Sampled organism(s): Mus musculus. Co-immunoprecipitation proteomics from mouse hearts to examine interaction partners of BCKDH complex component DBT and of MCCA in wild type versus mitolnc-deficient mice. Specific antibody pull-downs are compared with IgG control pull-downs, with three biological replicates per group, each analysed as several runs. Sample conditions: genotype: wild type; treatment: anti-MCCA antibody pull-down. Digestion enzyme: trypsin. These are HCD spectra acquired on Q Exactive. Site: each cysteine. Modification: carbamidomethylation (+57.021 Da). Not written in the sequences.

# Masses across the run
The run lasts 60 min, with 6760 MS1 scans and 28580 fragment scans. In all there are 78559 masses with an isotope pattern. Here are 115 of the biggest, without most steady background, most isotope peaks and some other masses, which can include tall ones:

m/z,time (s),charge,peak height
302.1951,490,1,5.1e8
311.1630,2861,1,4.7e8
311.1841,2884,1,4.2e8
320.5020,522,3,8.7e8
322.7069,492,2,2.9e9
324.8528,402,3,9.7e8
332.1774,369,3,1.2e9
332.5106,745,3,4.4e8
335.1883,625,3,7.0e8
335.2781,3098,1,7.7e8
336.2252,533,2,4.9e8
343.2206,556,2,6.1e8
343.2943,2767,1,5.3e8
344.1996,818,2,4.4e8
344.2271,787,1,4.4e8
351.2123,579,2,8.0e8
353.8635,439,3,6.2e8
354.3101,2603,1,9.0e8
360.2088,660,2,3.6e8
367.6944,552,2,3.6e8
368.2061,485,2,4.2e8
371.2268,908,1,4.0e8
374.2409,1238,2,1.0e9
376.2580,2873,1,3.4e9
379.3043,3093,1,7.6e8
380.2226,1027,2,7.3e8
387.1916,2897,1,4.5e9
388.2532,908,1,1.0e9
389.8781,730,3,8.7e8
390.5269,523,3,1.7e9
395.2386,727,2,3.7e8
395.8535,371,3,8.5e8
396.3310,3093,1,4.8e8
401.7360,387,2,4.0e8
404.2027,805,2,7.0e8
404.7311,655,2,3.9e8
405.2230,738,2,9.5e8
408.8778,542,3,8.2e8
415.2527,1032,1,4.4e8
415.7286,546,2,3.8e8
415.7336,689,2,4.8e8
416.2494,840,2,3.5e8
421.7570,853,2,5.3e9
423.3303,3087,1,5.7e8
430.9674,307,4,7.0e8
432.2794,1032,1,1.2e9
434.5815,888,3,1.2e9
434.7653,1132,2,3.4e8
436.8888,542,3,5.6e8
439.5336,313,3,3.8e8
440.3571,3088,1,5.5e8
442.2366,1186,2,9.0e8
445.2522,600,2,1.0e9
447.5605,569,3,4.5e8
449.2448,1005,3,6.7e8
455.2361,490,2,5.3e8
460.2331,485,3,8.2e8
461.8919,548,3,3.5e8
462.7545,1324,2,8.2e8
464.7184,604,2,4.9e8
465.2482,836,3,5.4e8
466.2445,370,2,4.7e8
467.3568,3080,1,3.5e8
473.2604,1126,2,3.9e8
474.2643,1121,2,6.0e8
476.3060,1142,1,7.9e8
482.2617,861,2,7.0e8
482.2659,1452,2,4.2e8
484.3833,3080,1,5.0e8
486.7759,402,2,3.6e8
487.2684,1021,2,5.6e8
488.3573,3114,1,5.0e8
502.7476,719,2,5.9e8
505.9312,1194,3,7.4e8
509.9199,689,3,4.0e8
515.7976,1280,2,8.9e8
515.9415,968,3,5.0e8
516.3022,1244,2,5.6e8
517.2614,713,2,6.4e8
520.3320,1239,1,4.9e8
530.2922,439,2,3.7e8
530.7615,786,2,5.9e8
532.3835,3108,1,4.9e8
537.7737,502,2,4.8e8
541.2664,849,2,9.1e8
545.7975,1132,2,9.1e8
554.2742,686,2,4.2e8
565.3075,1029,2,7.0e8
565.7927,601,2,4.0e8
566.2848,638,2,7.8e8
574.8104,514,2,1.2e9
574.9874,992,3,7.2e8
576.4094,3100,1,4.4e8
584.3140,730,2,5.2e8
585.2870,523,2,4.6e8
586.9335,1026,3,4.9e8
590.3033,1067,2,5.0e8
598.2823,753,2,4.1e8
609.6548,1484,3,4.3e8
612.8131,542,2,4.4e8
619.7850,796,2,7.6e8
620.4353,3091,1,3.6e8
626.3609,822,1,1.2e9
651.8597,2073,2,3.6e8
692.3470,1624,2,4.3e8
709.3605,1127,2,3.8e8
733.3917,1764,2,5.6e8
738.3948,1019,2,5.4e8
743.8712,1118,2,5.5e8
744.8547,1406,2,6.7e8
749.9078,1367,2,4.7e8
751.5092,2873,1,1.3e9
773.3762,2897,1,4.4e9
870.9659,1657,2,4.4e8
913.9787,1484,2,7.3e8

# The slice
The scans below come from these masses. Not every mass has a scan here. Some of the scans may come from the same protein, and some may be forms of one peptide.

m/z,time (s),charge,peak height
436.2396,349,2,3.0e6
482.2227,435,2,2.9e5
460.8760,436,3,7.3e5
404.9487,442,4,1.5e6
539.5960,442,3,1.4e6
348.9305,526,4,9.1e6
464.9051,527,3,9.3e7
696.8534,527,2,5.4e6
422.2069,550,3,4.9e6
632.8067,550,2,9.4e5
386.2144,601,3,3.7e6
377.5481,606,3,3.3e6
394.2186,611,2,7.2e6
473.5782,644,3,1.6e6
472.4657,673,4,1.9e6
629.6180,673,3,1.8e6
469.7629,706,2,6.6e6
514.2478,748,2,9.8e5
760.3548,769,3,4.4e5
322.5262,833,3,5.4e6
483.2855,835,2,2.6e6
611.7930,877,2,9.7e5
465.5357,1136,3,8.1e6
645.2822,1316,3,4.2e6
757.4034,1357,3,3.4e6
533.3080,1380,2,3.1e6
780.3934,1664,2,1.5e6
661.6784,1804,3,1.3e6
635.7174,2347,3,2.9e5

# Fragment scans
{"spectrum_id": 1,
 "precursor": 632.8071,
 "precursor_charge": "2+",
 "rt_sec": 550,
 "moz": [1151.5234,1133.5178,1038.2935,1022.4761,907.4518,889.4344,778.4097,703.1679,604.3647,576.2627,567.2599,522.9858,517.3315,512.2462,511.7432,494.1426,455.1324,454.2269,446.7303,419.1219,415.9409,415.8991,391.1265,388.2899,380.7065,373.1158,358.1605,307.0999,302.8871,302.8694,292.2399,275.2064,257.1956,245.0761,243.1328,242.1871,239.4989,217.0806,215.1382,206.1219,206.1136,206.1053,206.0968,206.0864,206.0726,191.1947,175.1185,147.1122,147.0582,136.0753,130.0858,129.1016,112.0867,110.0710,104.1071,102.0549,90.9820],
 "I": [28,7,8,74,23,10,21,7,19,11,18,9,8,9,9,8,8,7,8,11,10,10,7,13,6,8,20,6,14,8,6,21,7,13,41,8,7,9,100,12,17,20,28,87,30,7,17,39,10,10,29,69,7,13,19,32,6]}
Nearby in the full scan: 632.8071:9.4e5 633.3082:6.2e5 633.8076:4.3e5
Annotated peaks: 102.0549 [imm. E] | 129.1016 [y_1-18] | 130.0858 [y_1-17] | 147.1122 [y_1] | 215.1382 [a_2] | 217.0806 [ED-28 internal] | 242.1871 [LK internal] | 243.1328 [b_2] | 245.0761 [ED internal] | 257.1956 [y_2-18] | 275.2064 [y_2] | 358.1605 [b_3] | 373.1158 [ECT-18 internal] | 380.7065 [y_6-18(2+)] | 388.2899 [y_3] | 391.1265 [ECT internal] | 454.2269 [y_7(2+)] | 511.7432 [y_8(2+)] | 512.2462 [y_8(2+)+i] | 517.3315 [y_4] | 567.2599 [y_9-18(2+)] | 576.2627 [y_9(2+)] | 778.4097 [y_6] | 889.4344 [y_7-18] | 907.4518 [y_7] | 1022.4761 [y_8] | 1133.5178 [y_9-18] | 1151.5234 [y_9]
Proposed peptide: LEDECTELKK
Confidence in the match: 0.99
Other contenders: n/a

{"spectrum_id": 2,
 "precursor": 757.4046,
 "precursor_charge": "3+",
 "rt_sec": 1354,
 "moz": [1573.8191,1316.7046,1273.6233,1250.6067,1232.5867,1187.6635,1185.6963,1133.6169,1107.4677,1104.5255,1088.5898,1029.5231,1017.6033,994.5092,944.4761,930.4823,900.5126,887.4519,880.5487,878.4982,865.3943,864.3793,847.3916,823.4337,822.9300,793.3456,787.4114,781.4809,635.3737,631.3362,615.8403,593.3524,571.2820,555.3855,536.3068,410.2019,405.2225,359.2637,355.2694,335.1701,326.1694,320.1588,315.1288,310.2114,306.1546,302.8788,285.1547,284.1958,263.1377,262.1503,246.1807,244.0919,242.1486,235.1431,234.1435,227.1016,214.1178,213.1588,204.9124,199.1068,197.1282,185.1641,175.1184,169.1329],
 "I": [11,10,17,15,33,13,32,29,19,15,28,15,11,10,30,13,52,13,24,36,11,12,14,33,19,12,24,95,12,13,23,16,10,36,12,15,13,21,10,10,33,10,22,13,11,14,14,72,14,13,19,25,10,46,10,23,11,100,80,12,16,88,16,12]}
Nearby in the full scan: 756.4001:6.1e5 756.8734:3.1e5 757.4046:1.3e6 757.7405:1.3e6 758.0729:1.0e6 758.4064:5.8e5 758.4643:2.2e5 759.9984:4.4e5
Annotated peaks: 169.1329 [VP-28 internal] | 185.1641 [a_2] | 197.1282 [VP internal] | 199.1068 [PE-28 internal] | 213.1588 [b_2] | 214.1178 [VN internal] | 227.1016 [PE internal] | 244.0919 [NE internal] | 246.1807 [y_2] | 284.1958 [b_3] | 285.1547 [AVN internal] | 306.1546 [PAH internal] | 310.2114 [PVL internal] | 315.1288 [NEA internal] | 326.1694 [VPE internal] | 359.2637 [y_3] | 405.2225 [PAHV internal] | 536.3068 [y_10-17(2+)] | 555.3855 [y_5] | 593.3524 [y_11(2+)] | 635.3737 [PEPVLV internal] | 781.4809 [y_7] | 787.4114 [y_15(2+)] | 822.9300 [y_16(2+)] | 823.4337 [y_16(2+)+i] | 880.5487 [y_8] | 887.4519 [y_17(2+)] | 944.4761 [y_18(2+)] | 1017.6033 [y_9] | 1029.5231 [y_20(2+)] | 1185.6963 [y_11] | 1573.8191 [y_15]
Proposed peptide: VLAVNEAGESDPAHVPEPVLVK
Confidence in the match: 0.99
Other contenders: n/a

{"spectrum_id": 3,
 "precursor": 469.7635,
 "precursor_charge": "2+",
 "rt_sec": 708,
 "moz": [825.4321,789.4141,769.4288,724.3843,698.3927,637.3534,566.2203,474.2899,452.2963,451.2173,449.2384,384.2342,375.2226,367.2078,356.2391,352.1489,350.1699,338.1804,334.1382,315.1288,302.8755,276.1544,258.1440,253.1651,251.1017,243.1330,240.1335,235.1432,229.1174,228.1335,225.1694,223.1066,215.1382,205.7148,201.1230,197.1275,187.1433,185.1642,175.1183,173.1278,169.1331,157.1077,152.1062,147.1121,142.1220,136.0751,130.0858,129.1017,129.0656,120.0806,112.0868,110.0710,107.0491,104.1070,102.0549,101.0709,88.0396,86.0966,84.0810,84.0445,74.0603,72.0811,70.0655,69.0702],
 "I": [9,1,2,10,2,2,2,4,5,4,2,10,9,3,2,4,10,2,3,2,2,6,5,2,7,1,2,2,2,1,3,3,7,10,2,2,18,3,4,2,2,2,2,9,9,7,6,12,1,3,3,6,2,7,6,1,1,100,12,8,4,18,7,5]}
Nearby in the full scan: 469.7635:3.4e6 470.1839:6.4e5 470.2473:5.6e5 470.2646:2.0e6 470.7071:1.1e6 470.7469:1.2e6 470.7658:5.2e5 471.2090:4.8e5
Annotated peaks: 72.0811 [imm. V] | 74.0603 [imm. T] | 84.0445 [imm. E-18] | 84.0810 [imm. K-17] | 86.0966 [imm. L/I] | 102.0549 [imm. E] | 129.1017 [y_1-18] | 130.0858 [y_1-17] | 136.0751 [imm. Y] | 147.1121 [y_1] | 187.1433 [a_2] | 197.1275 [b_2-18] | 201.1230 [VE-28 internal] | 215.1382 [b_2] | 223.1066 [SY-28 internal] | 229.1174 [VE internal] | 251.1017 [SY internal] | 258.1440 [y_2-18] | 276.1544 [y_2] | 334.1382 [TSY-18 internal] | 350.1699 [SYV internal] | 352.1489 [TSY internal] | 375.2226 [y_3] | 449.2384 [SYVV internal] | 451.2173 [TSYV internal] | 474.2899 [y_4] | 637.3534 [y_5] | 724.3843 [y_6] | 825.4321 [y_7]
Proposed peptide: ITSYVVEK
Confidence in the match: 0.99
Other contenders: n/a

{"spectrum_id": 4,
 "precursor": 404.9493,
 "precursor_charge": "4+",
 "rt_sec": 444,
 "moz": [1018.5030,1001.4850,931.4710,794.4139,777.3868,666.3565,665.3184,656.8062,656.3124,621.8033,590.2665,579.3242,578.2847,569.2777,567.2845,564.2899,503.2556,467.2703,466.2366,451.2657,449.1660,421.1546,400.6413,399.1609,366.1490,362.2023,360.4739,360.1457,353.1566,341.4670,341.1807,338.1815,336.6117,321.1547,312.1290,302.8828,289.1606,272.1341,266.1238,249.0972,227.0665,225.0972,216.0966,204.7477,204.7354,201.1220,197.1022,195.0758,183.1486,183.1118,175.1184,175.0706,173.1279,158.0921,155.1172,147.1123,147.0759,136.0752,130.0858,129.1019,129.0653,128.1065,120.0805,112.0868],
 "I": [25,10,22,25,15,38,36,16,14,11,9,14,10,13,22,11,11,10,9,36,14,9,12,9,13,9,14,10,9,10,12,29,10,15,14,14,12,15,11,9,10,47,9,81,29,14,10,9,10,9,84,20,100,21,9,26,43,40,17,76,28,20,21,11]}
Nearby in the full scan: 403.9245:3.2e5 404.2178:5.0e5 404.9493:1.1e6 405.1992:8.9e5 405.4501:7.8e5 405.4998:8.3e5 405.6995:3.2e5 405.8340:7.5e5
Annotated peaks: 112.0868 [imm. R-17] | 136.0752 [imm. Y] | 147.0759 [a_2] | 158.0921 [y_1-17] | 173.1279 [SL-28 internal] | 175.0706 [b_2] | 175.1184 [y_1] | 183.1118 [SL-18 internal] | 197.1022 [SH-28 internal] | 201.1220 [SL internal] | 216.0966 [QS internal] | 225.0972 [SH internal] | 266.1238 [HQ internal] | 312.1290 [SSH internal] | 321.1547 [y_2-17] | 338.1815 [y_2] | 353.1566 [SHQ internal] | 399.1609 [SSHS internal] | 451.2657 [y_3] | 466.2366 [y_7(2+)] | 569.2777 [y_9-18(2+)] | 578.2847 [y_9(2+)] | 579.3242 [y_4] | 621.8033 [y_10(2+)] | 656.3124 [y_11-18(2+)] | 656.8062 [y_11-17(2+)] | 665.3184 [y_11(2+)] | 666.3565 [y_5] | 777.3868 [y_6-17] | 794.4139 [y_6] | 931.4710 [y_7] | 1001.4850 [y_8-17] | 1018.5030 [y_8]
Proposed peptide: SSLSSHSHQSQIYR
Confidence in the match: 0.99
Other contenders: n/a

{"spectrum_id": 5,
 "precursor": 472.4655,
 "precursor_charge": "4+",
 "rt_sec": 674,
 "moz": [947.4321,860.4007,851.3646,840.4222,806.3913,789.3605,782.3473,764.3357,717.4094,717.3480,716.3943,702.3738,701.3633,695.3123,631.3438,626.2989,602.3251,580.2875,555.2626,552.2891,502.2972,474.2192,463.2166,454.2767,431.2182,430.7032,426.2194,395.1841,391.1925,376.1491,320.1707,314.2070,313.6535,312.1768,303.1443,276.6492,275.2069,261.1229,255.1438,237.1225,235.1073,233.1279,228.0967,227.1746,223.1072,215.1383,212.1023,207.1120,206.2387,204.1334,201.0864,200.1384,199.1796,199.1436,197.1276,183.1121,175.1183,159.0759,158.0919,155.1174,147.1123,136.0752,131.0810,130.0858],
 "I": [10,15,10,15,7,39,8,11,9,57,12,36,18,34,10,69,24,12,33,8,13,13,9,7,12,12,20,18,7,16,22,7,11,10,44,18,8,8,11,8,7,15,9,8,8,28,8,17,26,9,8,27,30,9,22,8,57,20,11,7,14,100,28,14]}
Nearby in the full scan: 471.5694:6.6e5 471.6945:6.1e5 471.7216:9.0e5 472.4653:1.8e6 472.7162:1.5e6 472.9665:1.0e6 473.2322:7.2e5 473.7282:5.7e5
Annotated peaks: 131.0810 [SA-28 internal] | 136.0752 [imm. Y] | 158.0919 [y_1-17] | 159.0759 [SA internal] | 175.1183 [y_1] | 201.0864 [AE internal] | 207.1120 [AY-28 internal] | 233.1279 [PY-28 internal] | 235.1073 [AY internal] | 261.1229 [PY internal] | 303.1443 [b_2-17] | 312.1768 [y_2] | 313.6535 [y_5(2+)] | 320.1707 [b_2] | 376.1491 [PYD internal] | 395.1841 [y_6(2+)] | 426.2194 [y_3] | 430.7032 [y_7(2+)] | 474.2192 [y_8(2+)] | 552.2891 [a_4] | 555.2626 [y_4] | 580.2875 [b_4] | 626.2989 [y_5] | 695.3123 [b_5] | 764.3357 [b_6-18] | 782.3473 [b_6] | 789.3605 [y_6] | 851.3646 [b_7-18] | 860.4007 [y_7] | 947.4321 [y_8]
Proposed peptide: YRPYDSSASAYAENHR
Confidence in the match: 0.99
Other contenders: n/a

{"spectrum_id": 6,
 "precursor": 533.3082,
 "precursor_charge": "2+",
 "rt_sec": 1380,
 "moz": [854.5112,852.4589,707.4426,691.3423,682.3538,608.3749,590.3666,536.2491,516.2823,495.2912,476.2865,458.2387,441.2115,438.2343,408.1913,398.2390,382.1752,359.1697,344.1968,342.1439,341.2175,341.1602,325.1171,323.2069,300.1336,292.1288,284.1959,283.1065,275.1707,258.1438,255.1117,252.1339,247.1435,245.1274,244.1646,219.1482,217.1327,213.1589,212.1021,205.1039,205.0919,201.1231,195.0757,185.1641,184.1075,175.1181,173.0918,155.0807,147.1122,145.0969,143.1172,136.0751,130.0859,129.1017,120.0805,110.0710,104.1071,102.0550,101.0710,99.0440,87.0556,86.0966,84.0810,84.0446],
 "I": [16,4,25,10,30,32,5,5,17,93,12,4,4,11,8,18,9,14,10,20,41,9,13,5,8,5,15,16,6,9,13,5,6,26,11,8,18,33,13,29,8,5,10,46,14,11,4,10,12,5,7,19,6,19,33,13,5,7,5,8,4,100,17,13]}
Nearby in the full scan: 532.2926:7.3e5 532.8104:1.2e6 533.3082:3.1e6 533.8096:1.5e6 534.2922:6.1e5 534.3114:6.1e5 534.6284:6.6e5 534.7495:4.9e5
Annotated peaks: 84.0810 [imm. K-17] | 86.0966 [imm. L/I] | 87.0556 [a_1] | 120.0805 [imm. F] | 129.1017 [y_1-18] | 130.0859 [y_1-17] | 147.1122 [y_1] | 155.0807 [PG internal] | 184.1075 [a_2] | 185.1641 [VL-28 internal] | 195.0757 [b_2-17] | 212.1021 [b_2] | 213.1589 [VL internal] | 217.1327 [PF-28 internal] | 219.1482 [FV-28 internal] | 244.1646 [y_2] | 245.1274 [PF internal] | 247.1435 [FV internal] | 252.1339 [PGP internal] | 323.2069 [y_3-18] | 341.1602 [b_3-18] | 341.2175 [y_3] | 342.1439 [b_3-17] | 344.1968 [PFV internal] | 359.1697 [b_3] | 398.2390 [y_4] | 441.2115 [b_4-17] | 458.2387 [b_4] | 476.2865 [y_9(2+)] | 495.2912 [y_5] | 608.3749 [y_6] | 707.4426 [y_7] | 854.5112 [y_8]
Proposed peptide: NPFVLPGPPK
Confidence in the match: 0.99
Other contenders: n/a

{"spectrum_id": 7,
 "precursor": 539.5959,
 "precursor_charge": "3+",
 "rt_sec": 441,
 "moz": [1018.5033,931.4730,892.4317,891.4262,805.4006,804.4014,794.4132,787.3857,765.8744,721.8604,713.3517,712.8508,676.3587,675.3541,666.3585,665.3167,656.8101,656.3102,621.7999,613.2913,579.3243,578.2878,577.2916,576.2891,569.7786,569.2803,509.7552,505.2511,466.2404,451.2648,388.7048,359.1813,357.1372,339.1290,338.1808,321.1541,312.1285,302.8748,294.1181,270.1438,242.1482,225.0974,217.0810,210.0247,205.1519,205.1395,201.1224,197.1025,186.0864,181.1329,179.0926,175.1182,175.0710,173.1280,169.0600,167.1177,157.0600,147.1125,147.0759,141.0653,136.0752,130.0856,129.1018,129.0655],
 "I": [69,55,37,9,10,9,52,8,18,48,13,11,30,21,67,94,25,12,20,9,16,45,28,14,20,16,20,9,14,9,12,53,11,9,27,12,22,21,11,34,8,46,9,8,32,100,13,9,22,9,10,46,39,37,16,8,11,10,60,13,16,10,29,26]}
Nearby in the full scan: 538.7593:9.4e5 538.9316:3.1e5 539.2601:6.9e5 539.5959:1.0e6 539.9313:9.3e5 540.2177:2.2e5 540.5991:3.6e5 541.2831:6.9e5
Same neutral mass as scan 4, at another charge and at about the same time. Shared peaks include scan 4's y_5, y_6, y_7, y_7(2+), y_8, y_9(2+), y_10(2+) and y_11(2+).
Annotated peaks: 136.0752 [imm. Y] | 147.0759 [a_2] | 157.0600 [b_2-18] | 173.1280 [SL-28 internal] | 175.0710 [b_2] | 175.1182 [y_1] | 197.1025 [SH-28 internal] | 201.1224 [SL internal] | 225.0974 [SH internal] | 242.1482 [QI internal] | 270.1438 [b_3-18] | 294.1181 [SSH-18 internal] | 312.1285 [SSH internal] | 321.1541 [y_2-17] | 338.1808 [y_2] | 388.7048 [y_6-18(2+)] | 451.2648 [y_3] | 466.2404 [y_7(2+)] | 509.7552 [y_8(2+)] | 569.2803 [y_9-18(2+)] | 569.7786 [y_9-18(2+)+i] | 578.2878 [y_9(2+)] | 579.3243 [y_4] | 613.2913 [y_10-17(2+)] | 621.7999 [y_10(2+)] | 656.3102 [y_11-18(2+)] | 656.8101 [y_11-17(2+)] | 665.3167 [y_11(2+)] | 666.3585 [y_5] | 712.8508 [y_12-18(2+)] | 713.3517 [y_12-17(2+)] | 721.8604 [y_12(2+)] | 794.4132 [y_6] | 931.4730 [y_7] | 1018.5033 [y_8]
Proposed peptide: SSLSSHSHQSQIYR
Confidence in the match: 0.99
Other contenders: n/a

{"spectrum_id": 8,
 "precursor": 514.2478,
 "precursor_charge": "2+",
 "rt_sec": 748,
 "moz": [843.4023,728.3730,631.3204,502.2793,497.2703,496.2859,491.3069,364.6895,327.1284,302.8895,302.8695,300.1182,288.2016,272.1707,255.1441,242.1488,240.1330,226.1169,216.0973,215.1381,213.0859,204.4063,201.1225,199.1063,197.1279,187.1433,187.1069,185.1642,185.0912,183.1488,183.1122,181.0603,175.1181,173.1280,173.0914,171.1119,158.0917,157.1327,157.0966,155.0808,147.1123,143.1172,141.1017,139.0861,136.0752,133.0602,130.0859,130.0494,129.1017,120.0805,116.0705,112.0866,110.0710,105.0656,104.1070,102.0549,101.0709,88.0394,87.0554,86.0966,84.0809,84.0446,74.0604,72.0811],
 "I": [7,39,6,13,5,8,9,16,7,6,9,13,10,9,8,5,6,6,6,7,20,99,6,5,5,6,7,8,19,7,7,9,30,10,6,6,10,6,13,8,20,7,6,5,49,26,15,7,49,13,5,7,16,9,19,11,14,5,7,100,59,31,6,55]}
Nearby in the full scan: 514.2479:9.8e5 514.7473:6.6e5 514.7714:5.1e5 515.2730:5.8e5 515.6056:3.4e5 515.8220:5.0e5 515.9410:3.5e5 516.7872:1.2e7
Annotated peaks: 72.0811 [imm. V] | 84.0446 [imm. E-18] | 88.0394 [imm. D] | 102.0549 [imm. E] | 112.0866 [imm. R-17] | 157.0966 [a_2] | 158.0917 [y_1-17] | 175.1181 [y_1] | 185.0912 [b_2] | 255.1441 [y_2-17] | 272.1707 [y_2] | 300.1182 [b_3] | 364.6895 [y_6(2+)] | 502.2793 [y_4] | 631.3204 [y_5] | 728.3730 [y_6] | 843.4023 [y_7]
Proposed peptide: SPDPEMVPR
Confidence in the match: 0.99
Other contenders: n/a

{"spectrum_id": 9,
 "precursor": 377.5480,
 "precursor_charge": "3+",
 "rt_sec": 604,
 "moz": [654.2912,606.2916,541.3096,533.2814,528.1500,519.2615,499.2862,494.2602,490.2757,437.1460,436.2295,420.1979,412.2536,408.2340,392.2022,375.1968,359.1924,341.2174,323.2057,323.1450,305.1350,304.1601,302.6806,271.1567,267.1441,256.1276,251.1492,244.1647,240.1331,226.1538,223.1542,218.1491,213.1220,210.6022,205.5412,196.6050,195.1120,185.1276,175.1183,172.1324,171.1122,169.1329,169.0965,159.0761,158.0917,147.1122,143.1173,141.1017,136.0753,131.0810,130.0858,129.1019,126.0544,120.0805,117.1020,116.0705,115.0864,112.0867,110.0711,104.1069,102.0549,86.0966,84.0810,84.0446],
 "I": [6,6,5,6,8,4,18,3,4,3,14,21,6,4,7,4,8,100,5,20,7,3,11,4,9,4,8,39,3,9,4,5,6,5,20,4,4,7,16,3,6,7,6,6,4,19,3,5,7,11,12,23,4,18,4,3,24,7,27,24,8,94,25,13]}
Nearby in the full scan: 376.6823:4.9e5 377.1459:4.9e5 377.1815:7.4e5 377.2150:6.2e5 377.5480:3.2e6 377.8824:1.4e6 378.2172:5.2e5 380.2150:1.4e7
Annotated peaks: 84.0446 [imm. Q-17] | 84.0810 [imm. K-17] | 86.0966 [imm. L/I] | 110.0711 [imm. H] | 129.1019 [y_1-18] | 130.0858 [y_1-17] | 131.0810 [SA-28 internal] | 141.1017 [AP-28 internal] | 147.1122 [y_1] | 158.0917 [a_2] | 159.0761 [SA internal] | 169.0965 [AP internal] | 171.1122 [y_3(2+)] | 195.1120 [PP internal] | 223.1542 [HL-28 internal] | 226.1538 [y_2-18] | 244.1647 [y_2] | 251.1492 [HL internal] | 256.1276 [SAP internal] | 267.1441 [b_5(2+)] | 305.1350 [b_3-18] | 323.1450 [b_3] | 323.2057 [y_3-18] | 341.2174 [y_3] | 408.2340 [a_4] | 412.2536 [y_4] | 436.2295 [b_4] | 499.2862 [y_5] | 533.2814 [b_5]
Proposed peptide: GQHLPVSAPPK
Confidence in the match: 0.99
Other contenders: n/a

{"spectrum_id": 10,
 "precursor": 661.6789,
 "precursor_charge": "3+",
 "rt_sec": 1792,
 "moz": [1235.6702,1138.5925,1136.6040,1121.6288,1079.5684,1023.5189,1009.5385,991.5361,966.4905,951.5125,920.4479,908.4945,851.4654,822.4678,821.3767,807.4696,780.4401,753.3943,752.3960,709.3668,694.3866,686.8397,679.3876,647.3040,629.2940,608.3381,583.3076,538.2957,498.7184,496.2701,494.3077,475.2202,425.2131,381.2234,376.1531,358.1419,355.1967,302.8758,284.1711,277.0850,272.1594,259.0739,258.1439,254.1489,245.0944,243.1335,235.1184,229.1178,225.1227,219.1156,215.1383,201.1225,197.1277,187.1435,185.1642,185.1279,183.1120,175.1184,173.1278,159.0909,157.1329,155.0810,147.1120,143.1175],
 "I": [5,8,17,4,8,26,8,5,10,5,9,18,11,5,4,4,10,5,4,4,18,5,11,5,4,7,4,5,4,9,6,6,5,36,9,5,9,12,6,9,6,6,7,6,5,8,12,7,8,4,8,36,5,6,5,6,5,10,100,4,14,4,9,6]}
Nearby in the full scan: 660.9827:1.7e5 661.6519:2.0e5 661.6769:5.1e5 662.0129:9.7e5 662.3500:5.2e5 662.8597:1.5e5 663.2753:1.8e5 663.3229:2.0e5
Annotated peaks: 147.1120 [y_1] | 157.1329 [IA-28 internal] | 173.1278 [a_2] | 183.1120 [b_2-18] | 185.1279 [IA internal] | 201.1225 [b_2] | 229.1178 [VE internal] | 235.1184 [PH internal] | 254.1489 [b_3-18] | 259.0739 [EM(ox)-18 internal] | 272.1594 [b_3] | 277.0850 [EM(ox) internal] | 284.1711 [y_2] | 355.1967 [b_4-18] | 358.1419 [VEM(ox)-18 internal] | 376.1531 [VEM(ox) internal] | 381.2234 [y_3] | 475.2202 [VEM(ox)V internal] | 494.3077 [y_4] | 583.3076 [b_6-18] | 679.3876 [y_6] | 780.4401 [y_7] | 851.4654 [y_8] | 908.4945 [y_9] | 1023.5189 [y_10] | 1136.6040 [y_11] | 1235.6702 [y_12]
Proposed peptide: SIATVEM(ox)VIDGATGQLPHK
Confidence in the match: 0.99
Other contenders: n/a

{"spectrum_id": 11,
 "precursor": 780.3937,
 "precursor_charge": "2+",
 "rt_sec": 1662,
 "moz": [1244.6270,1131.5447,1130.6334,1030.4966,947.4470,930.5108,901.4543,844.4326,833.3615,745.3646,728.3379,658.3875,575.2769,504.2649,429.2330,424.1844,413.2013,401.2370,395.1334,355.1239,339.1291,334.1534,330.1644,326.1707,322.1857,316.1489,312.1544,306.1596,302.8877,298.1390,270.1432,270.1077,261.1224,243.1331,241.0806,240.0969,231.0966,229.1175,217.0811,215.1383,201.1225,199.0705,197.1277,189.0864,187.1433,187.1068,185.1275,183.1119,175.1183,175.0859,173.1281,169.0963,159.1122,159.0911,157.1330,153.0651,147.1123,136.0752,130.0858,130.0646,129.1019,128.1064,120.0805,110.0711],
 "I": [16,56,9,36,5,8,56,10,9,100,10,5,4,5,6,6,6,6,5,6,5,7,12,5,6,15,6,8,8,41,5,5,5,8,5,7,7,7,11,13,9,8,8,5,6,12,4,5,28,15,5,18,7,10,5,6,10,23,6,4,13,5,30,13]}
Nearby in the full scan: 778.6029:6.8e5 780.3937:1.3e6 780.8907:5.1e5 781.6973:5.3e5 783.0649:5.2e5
Annotated peaks: 120.0805 [imm. F] | 136.0752 [imm. Y] | 159.1122 [a_2] | 169.0963 [b_2-18] | 175.1183 [y_1] | 187.1068 [b_2] | 187.1433 [LT-28 internal] | 189.0864 [SE-28 internal] | 197.1277 [VP internal] | 199.0705 [SE-18 internal] | 215.1383 [LT internal] | 217.0811 [SE internal] | 231.0966 [TE internal] | 243.1331 [EL internal] | 261.1224 [PY internal] | 298.1390 [b_3-18] | 312.1544 [SEL-18 internal] | 316.1489 [b_3] | 322.1857 [y_2] | 330.1644 [SEL internal] | 401.2370 [a_4] | 424.1844 [PYY internal] | 429.2330 [b_4] | 728.3379 [y_5-17] | 745.3646 [y_5] | 844.4326 [y_6] | 901.4543 [y_7] | 1030.4966 [y_8] | 1131.5447 [y_9] | 1244.6270 [y_10]
Proposed peptide: VSELTEGVPYYFR
Confidence in the match: 0.90
Other contenders: n/a

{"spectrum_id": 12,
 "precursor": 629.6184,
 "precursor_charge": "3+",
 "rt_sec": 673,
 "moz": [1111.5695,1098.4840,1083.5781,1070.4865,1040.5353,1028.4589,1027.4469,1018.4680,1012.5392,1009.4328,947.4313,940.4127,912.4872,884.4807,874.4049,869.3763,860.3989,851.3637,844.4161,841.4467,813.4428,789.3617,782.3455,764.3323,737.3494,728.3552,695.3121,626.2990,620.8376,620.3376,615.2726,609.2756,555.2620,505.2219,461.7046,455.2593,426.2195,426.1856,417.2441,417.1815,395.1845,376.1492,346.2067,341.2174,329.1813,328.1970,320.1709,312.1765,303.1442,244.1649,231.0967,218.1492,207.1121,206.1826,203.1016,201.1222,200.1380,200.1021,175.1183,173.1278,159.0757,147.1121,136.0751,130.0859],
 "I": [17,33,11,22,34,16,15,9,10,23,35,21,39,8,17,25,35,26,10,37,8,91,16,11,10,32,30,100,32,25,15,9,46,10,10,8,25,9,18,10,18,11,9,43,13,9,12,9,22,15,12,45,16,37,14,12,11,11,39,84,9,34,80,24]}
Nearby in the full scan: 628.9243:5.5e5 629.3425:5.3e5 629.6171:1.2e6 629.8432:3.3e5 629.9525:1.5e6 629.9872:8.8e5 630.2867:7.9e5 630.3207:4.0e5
The same neutral mass as scan 5, in a different charge state and at about the same time. The peaks in common include scan 5's y_2, y_3, y_4, y_5, y_6, y_6(2+), y_7 and y_8.
Annotated peaks: 136.0751 [imm. Y] | 159.0757 [SA internal] | 175.1183 [y_1] | 303.1442 [b_2-17] | 312.1765 [y_2] | 320.1709 [b_2] | 376.1492 [PYD internal] | 395.1845 [y_6(2+)] | 426.1856 [b_7-18(2+)] | 426.2195 [y_3] | 461.7046 [b_8-18(2+)] | 505.2219 [b_9-18(2+)] | 555.2620 [y_4] | 609.2756 [y_5-17] | 626.2990 [y_5] | 695.3121 [b_5] | 764.3323 [b_6-18] | 782.3455 [b_6] | 789.3617 [y_6] | 851.3637 [b_7-18] | 860.3989 [y_7] | 869.3763 [b_7] | 940.4127 [b_8] | 947.4313 [y_8] | 1009.4328 [b_9-18] | 1018.4680 [y_9] | 1027.4469 [b_9] | 1028.4589 [b_9+i] | 1070.4865 [a_10] | 1098.4840 [b_10]
Proposed peptide: YRPYDSSASAYAENHR
Confidence in the match: 0.99
Other contenders: n/a

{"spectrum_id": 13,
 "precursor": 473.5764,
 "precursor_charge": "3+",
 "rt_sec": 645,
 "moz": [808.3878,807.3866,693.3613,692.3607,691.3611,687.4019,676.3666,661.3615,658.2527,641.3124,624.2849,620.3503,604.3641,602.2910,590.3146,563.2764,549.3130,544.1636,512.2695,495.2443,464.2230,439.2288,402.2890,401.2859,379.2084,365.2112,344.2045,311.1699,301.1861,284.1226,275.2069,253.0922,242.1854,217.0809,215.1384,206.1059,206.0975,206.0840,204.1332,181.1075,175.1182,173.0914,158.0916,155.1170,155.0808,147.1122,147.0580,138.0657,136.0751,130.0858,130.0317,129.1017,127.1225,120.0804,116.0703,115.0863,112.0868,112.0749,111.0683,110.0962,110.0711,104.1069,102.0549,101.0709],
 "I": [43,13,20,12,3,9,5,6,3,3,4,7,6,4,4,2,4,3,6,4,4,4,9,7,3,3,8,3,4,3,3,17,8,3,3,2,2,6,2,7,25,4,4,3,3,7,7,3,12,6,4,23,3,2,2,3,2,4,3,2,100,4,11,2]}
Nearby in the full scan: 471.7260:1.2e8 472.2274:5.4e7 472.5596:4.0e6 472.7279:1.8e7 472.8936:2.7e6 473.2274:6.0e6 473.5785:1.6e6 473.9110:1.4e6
Annotated peaks: none
Proposed peptide: not identified

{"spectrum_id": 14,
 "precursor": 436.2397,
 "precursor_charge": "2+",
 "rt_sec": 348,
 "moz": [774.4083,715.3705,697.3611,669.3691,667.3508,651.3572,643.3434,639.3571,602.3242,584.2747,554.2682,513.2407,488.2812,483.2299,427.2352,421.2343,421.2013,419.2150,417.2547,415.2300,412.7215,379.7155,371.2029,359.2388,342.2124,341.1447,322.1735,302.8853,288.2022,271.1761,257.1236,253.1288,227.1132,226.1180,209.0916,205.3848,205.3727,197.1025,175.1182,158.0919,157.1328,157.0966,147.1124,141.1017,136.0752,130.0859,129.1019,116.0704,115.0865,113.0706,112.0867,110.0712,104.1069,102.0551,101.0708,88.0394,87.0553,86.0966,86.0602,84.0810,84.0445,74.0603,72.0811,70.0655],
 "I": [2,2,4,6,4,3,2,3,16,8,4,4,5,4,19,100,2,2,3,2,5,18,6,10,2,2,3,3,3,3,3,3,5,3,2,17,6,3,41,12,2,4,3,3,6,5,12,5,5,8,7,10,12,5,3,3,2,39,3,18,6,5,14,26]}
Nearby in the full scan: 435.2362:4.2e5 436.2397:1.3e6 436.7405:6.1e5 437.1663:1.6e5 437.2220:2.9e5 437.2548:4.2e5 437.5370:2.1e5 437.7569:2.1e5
Annotated peaks: 84.0445 [imm. E-18] | 86.0602 [a_1] | 86.0966 [imm. L/I] | 87.0553 [imm. N] | 102.0551 [imm. E] | 112.0867 [imm. R-17] | 158.0919 [y_1-17] | 175.1182 [y_1] | 253.1288 [b_2-17] | 257.1236 [b_4(2+)] | 271.1761 [y_2-17] | 288.2022 [y_2] | 342.2124 [y_3-17] | 359.2388 [y_3] | 371.2029 [y_6-17(2+)] | 379.7155 [y_6(2+)] | 427.2352 [precursor-18(2+)] | 488.2812 [y_4] | 513.2407 [b_4] | 584.2747 [b_5] | 602.3242 [y_5] | 669.3691 [a_6] | 697.3611 [b_6]
Proposed peptide: (ac)-ARNEALR
Confidence in the match: 0.85
Other contenders: n/a

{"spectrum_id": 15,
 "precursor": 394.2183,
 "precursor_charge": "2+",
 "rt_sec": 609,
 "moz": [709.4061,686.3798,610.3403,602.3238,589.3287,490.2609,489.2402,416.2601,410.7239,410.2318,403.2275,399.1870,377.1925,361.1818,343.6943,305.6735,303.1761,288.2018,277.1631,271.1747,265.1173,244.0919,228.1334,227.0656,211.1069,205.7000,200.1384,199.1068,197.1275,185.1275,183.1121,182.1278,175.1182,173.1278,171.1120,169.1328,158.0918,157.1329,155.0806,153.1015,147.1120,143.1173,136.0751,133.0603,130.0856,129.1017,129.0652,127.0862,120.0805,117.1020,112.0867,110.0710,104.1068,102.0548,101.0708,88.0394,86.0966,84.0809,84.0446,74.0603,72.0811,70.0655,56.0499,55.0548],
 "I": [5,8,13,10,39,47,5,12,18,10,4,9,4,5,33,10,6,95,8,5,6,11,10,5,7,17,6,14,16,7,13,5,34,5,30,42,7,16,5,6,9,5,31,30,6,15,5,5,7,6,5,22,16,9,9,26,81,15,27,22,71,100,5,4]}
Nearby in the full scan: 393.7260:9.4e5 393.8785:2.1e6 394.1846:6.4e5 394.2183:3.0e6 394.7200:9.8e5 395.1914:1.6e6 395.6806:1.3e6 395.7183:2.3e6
Annotated peaks: 70.0655 [imm. P] | 72.0811 [imm. V] | 74.0603 [a_1] | 86.0966 [imm. L/I] | 88.0394 [imm. D] | 112.0867 [imm. R-17] | 158.0918 [y_1-17] | 169.1328 [PV-28 internal] | 171.1120 [a_2] | 175.1182 [y_1] | 197.1275 [PV internal] | 199.1068 [b_2] | 271.1747 [y_2-17] | 288.2018 [y_2] | 343.6943 [y_6(2+)] | 399.1870 [PVSD internal] | 403.2275 [y_3] | 490.2609 [y_4] | 589.3287 [y_5] | 686.3798 [y_6]
Proposed peptide: TPVSDLR
Confidence in the match: 0.99
Other contenders: n/a

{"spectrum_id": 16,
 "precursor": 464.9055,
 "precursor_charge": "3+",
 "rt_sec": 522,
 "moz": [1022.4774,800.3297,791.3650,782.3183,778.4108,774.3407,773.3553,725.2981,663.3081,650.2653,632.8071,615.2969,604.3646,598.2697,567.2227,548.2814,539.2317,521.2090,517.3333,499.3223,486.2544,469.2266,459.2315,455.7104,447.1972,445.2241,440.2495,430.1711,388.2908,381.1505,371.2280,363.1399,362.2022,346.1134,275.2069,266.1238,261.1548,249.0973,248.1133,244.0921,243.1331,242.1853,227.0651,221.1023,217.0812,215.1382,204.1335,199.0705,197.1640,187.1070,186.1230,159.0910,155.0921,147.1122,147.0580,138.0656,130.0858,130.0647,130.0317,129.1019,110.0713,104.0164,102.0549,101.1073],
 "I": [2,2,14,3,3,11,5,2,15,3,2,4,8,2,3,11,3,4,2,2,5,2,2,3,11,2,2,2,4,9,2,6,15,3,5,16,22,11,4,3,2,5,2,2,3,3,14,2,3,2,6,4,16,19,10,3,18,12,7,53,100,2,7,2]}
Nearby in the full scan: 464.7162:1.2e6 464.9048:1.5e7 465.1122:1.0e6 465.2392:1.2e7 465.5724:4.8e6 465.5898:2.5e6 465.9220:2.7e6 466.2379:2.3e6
Compared with scan 1, this peptide measures about 128.10 Da heavier. Recurring here: that scan's y_1, y_2, y_3, y_4, y_6 and y_8. Shifted by that mass: that scan's b_2 to 371.2280 (b_3 here), b_3 to 486.2544 (b_4 here).
Annotated peaks: 101.1073 [a_1] | 102.0549 [imm. E] | 129.1019 [y_1-18] | 130.0858 [y_1-17] | 147.1122 [y_1] | 242.1853 [b_2] | 275.2069 [y_2] | 371.2280 [b_3] | 388.2908 [y_3] | 445.2241 [y_7-18(2+)] | 459.2315 [precursor-17(3+)] | 469.2266 [b_4-17] | 486.2544 [b_4] | 499.3223 [y_4-18] | 517.3333 [y_4] | 598.2697 [b_5-17] | 615.2969 [b_5] | 632.8071 [y_10(2+)] | 778.4108 [y_6] | 1022.4774 [y_8]
Proposed peptide: KLEDECTELKK
Confidence in the match: 0.99
Other contenders: n/a

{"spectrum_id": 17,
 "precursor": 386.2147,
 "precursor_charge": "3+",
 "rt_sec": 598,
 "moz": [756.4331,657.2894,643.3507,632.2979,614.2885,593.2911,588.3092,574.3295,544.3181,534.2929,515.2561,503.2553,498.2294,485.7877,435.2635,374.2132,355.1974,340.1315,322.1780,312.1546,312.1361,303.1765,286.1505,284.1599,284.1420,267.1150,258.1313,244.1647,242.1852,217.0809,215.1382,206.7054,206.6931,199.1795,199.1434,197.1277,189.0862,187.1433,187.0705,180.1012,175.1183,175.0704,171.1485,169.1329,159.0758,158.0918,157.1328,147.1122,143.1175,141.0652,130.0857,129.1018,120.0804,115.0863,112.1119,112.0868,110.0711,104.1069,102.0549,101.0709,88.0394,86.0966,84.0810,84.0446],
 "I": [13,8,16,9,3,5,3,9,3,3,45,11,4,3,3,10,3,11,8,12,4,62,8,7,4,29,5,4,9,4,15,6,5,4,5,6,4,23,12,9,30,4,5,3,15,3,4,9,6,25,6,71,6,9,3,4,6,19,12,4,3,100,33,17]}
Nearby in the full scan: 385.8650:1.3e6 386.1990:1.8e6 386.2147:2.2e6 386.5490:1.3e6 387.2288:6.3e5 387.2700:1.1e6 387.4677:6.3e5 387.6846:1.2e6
Annotated peaks: 84.0446 [imm. Q-17] | 84.0810 [imm. K-17] | 86.0966 [imm. L/I] | 88.0394 [imm. D] | 101.0709 [imm. Q] | 112.0868 [imm. R-17] | 158.0918 [y_1-17] | 159.0758 [a_2] | 175.1183 [y_1] | 187.0705 [b_2] | 187.1433 [TL-28 internal] | 189.0862 [DT-28 internal] | 197.1277 [TL-18 internal] | 215.1382 [TL internal] | 217.0809 [DT internal] | 242.1852 [LK internal] | 258.1313 [y_4(2+)] | 286.1505 [y_2-17] | 303.1765 [y_2] | 322.1780 [y_5(2+)] | 435.2635 [y_7(2+)] | 485.7877 [y_8(2+)] | 498.2294 [y_4-17] | 515.2561 [y_4] | 534.2929 [y_9-18(2+)] | 643.3507 [y_5] | 756.4331 [y_6]
Proposed peptide: ADTLLKPDQR
Confidence in the match: 0.99
Other contenders: n/a

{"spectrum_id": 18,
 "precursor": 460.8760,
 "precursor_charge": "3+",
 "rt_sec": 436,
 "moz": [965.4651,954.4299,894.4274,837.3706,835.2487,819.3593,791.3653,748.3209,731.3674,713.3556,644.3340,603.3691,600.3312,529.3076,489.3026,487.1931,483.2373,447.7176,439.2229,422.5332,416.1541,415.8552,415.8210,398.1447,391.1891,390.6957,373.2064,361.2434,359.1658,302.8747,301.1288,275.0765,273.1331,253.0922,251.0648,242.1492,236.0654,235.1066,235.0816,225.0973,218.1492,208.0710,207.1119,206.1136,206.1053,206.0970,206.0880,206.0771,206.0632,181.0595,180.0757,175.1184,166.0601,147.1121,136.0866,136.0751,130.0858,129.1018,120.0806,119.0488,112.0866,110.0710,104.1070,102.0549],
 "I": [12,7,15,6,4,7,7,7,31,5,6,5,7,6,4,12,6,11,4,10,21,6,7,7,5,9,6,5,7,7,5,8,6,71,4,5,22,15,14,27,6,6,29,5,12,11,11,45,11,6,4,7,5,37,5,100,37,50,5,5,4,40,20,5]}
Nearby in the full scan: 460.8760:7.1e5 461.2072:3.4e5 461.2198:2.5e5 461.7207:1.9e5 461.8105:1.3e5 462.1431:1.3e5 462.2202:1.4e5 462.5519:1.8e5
Annotated peaks: 102.0549 [imm. E] | 110.0710 [imm. H] | 112.0866 [imm. R-17] | 129.1018 [y_1-18] | 130.0858 [y_1-17] | 136.0751 [imm. Y] | 147.1121 [y_1] | 207.1119 [YA-28 internal] | 225.0973 [a_2] | 235.0816 [b_2-18] | 235.1066 [YA internal] | 253.0922 [b_2] | 273.1331 [HY-28 internal] | 301.1288 [HY internal] | 359.1658 [SDR internal] | 373.2064 [y_3] | 398.1447 [b_3-18] | 416.1541 [b_3] | 422.5332 [y_10(3+)] | 447.7176 [y_7(2+)] | 483.2373 [y_8(2+)] | 487.1931 [b_4] | 529.3076 [y_4] | 644.3340 [y_5] | 713.3556 [y_6-18] | 731.3674 [y_6] | 894.4274 [y_7] | 965.4651 [y_8]
Proposed peptide: DHYAYSDRPEK
Confidence in the match: 0.99
Other contenders: n/a

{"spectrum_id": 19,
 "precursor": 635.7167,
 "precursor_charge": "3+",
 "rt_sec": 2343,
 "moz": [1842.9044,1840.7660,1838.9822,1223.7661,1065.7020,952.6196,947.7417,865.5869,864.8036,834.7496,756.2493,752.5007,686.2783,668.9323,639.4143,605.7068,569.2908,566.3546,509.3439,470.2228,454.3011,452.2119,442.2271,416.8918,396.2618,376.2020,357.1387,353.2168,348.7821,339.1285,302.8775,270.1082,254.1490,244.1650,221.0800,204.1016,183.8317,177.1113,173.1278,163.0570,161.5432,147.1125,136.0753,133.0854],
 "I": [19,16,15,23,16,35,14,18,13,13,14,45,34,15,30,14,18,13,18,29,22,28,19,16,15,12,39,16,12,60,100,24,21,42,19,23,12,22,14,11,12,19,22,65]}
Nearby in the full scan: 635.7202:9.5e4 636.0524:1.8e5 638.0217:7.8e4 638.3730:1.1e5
Annotated peaks: 147.1125 [y_1] | 244.1650 [y_2] | 270.1082 [b_3] | 339.1285 [b_4-18] | 357.1387 [b_4] | 396.2618 [LGKP internal] | 442.2271 [a_5] | 452.2119 [b_5-18] | 454.3011 [y_4] | 470.2228 [b_5] | 569.2908 [b_6] | 639.4143 [y_6] | 668.9323 [y_13(2+)] | 752.5007 [y_7] | 865.5869 [y_8] | 952.6196 [y_9] | 1065.7020 [y_10] | 1223.7661 [y_12]
Proposed peptide: (+26)-AGDSIVLSAISILGKPLPK
Confidence in the match: 0.90
Other contenders: n/a

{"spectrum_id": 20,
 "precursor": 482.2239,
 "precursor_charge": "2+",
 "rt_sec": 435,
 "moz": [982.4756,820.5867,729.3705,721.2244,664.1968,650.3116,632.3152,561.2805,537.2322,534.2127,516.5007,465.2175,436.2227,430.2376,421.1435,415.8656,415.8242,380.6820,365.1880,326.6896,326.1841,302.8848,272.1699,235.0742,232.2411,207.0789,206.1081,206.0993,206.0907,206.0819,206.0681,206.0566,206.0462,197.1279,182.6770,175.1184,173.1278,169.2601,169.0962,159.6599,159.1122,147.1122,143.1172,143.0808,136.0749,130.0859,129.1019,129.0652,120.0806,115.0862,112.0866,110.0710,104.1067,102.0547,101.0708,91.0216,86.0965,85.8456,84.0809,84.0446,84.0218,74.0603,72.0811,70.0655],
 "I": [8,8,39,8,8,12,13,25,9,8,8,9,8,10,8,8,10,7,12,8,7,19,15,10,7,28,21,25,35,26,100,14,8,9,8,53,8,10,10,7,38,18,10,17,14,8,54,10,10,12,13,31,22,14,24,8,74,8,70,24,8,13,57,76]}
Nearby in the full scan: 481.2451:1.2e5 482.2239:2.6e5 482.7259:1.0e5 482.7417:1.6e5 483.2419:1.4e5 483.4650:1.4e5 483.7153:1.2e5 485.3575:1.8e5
Annotated peaks: 70.0655 [imm. P] | 112.0866 [imm. R-17] | 175.1184 [y_1] | 207.0789 [a_2] | 235.0742 [b_2] | 326.1841 [y_3-17] | 365.1880 [y_7(2+)] | 430.2376 [y_4] | 561.2805 [y_5] | 632.3152 [y_6] | 729.3705 [y_7]
Proposed peptide: M(ox)SPAMSPAR
Confidence in the match: 0.98
Other contenders: n/a

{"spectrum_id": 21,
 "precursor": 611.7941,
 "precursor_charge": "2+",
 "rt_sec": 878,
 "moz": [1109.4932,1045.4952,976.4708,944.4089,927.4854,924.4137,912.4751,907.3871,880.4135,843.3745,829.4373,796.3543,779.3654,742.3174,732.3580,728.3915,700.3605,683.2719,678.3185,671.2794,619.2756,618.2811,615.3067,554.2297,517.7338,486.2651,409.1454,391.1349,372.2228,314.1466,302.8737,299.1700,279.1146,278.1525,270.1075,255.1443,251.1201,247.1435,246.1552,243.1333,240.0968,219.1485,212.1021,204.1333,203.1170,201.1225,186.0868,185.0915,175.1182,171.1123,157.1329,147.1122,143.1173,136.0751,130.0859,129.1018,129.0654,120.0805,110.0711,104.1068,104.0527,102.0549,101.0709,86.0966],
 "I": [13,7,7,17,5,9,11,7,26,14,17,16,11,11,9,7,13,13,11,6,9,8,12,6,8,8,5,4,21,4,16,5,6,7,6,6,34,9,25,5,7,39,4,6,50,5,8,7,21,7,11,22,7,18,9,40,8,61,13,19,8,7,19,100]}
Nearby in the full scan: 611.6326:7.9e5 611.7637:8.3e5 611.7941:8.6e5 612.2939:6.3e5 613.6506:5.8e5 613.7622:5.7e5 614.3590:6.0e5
Annotated peaks: 86.0966 [imm. L/I] | 101.0709 [imm. Q] | 102.0549 [imm. E] | 104.0527 [imm. M] | 129.1018 [y_1-18] | 130.0859 [y_1-17] | 143.1173 [a_2] | 147.1122 [y_1] | 171.1123 [b_2] | 278.1525 [y_2] | 299.1700 [b_3] | 314.1466 [GQQ internal] | 517.7338 [y_8-18(2+)] | 554.2297 [y_4] | 619.2756 [y_5-64] | 683.2719 [y_5] | 732.3580 [y_6-64] | 796.3543 [y_6] | 907.3871 [y_7-17] | 924.4137 [y_7] | 1045.4952 [y_9-64] | 1109.4932 [y_9]
Proposed peptide: IGQQIEM(ox)EMK
Confidence in the match: 0.95
Other contenders: n/a

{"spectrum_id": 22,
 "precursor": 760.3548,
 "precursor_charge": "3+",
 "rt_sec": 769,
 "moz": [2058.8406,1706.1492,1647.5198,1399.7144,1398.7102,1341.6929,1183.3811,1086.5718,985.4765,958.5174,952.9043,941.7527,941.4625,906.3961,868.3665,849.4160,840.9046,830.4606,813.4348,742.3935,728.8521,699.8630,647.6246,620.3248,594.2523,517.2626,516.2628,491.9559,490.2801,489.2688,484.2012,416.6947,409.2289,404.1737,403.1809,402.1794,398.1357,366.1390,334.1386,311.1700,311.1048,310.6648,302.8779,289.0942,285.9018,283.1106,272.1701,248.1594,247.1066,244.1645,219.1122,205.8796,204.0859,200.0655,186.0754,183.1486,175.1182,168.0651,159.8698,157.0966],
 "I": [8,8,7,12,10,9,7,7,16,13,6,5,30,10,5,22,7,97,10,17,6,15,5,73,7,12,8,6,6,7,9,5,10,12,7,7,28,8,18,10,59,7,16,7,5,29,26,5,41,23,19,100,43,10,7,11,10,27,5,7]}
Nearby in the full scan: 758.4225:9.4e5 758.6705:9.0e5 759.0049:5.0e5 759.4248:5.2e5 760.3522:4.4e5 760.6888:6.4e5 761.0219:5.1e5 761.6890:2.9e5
Annotated peaks: 175.1182 [y_1] | 247.1066 [b_2-64] | 272.1701 [y_2] | 283.1106 [a_2] | 310.6648 [y_5(2+)] | 311.1048 [b_2] | 334.1386 [b_3-64] | 398.1357 [b_3] | 409.2289 [y_3] | 484.2012 [PSPSD internal] | 620.3248 [y_5] | 699.8630 [y_13(2+)] | 813.4348 [y_7-17] | 830.4606 [y_7] | 840.9046 [y_16-17(2+)] | 849.4160 [y_16(2+)] | 941.4625 [y_18(2+)] | 958.5174 [y_8] | 1086.5718 [y_9] | 1341.6929 [y_12] | 1398.7102 [y_13] | 1399.7144 [y_13+i]
Proposed peptide: M(ox)YSPSPSDGPASQQPLPNHPR
Confidence in the match: 0.99
Other contenders: n/a

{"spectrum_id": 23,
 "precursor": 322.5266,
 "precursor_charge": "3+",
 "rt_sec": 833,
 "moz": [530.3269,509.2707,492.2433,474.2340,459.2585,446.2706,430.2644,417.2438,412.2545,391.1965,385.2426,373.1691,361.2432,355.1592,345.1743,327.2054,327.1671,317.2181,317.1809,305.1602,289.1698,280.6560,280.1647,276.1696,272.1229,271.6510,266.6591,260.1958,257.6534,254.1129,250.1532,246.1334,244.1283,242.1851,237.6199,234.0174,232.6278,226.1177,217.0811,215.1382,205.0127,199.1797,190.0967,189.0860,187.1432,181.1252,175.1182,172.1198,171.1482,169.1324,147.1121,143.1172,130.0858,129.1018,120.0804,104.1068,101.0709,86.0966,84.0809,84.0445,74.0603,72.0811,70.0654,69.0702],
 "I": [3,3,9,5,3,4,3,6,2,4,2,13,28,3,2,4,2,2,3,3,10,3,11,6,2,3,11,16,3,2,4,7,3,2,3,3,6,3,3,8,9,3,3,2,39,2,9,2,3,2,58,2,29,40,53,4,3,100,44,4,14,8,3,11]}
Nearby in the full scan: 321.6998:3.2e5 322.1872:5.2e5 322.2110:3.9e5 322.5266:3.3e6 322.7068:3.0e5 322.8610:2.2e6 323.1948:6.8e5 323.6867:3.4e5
Annotated peaks: 74.0603 [y_1(2+)] | 84.0809 [imm. K-17] | 86.0966 [imm. L/I] | 120.0804 [imm. F] | 129.1018 [y_1-18] | 130.0858 [y_1-17] | 147.1121 [y_1] | 172.1198 [y_3-18(2+)] | 181.1252 [y_3(2+)] | 187.1432 [TI-28 internal] | 189.0860 [DT-28 internal] | 215.1382 [TI internal] | 217.0811 [DT internal] | 237.6199 [b_4-18(2+)] | 242.1851 [y_2-18] | 244.1283 [KD internal] | 260.1958 [y_2] | 276.1696 [b_2] | 345.1743 [b_6-17(2+)] | 361.2432 [y_3] | 391.1965 [b_3] | 474.2340 [b_4-18] | 492.2433 [b_4]
Proposed peptide: FKDTITLK
Confidence in the match: 0.98
Other contenders: n/a

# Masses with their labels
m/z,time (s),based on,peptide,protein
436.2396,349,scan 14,(ac)-ARNEALR,Myh7b
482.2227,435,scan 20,M(ox)SPAMSPAR,Ttn
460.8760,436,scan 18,DHYAYSDRPEK,Sec16a
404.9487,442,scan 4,SSLSSHSHQSQIYR,Sec16a
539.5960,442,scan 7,SSLSSHSHQSQIYR,Sec16a
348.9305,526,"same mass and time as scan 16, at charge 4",KLEDECTELKK,Myh7b
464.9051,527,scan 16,KLEDECTELKK,Myh7b
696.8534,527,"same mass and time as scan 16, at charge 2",KLEDECTELKK,Myh7b
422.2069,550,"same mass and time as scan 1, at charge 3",LEDECTELKK,Myh7b
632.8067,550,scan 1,LEDECTELKK,Myh7b
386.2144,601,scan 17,ADTLLKPDQR,Ttn
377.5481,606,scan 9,GQHLPVSAPPK,Ttn
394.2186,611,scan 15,TPVSDLR,Ttn
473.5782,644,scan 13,unknown,-
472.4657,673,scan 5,YRPYDSSASAYAENHR,Sec16a
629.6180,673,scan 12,YRPYDSSASAYAENHR,Sec16a
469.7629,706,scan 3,ITSYVVEK,Ttn
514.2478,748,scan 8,SPDPEMVPR,Sec16a
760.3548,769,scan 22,M(ox)YSPSPSDGPASQQPLPNHPR,Sec16a
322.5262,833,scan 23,FKDTITLK,Ttn
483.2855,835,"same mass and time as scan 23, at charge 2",FKDTITLK,Ttn
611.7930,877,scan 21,IGQQIEM(ox)EMK,Ttn
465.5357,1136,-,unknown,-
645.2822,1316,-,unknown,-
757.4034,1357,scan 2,VLAVNEAGESDPAHVPEPVLVK,Ttn
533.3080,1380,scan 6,NPFVLPGPPK,Ttn
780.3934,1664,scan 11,VSELTEGVPYYFR,Ttn
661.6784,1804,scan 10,SIATVEM(ox)VIDGATGQLPHK,Ttn
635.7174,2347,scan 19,(+26)-AGDSIVLSAISILGKPLPK,Ttn

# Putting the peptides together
- Scans 1, 14 and 16: 3 peptides of Myosin-7B (Myh7b, A2AQP0). These scans cover residues 949-959 and 1614-1620 of its 1941 residues.
- Scans 2, 3, 6, 9, 10, 11, 15, 17, 19, 20, 21 and 23: 12 peptides of Titin (Ttn, A2ASS6). These scans cover residues 233-251, 1419-1427, 3450-3459, 15516-15525, 18978-18999, 22181-22199, 22413-22419, 23177-23184, 23256-23263, 25603-25612, 30298-30310 and 34498-34508 of its 35213 residues.
- Scans 4, 5, 7, 8, 12, 18 and 22: 5 peptides of Protein transport protein Sec16A (Sec16a, E9QAT4). These scans cover residues 1026-1046, 1215-1230, 1318-1328, 1383-1396 and 2043-2051 of its 2357 residues.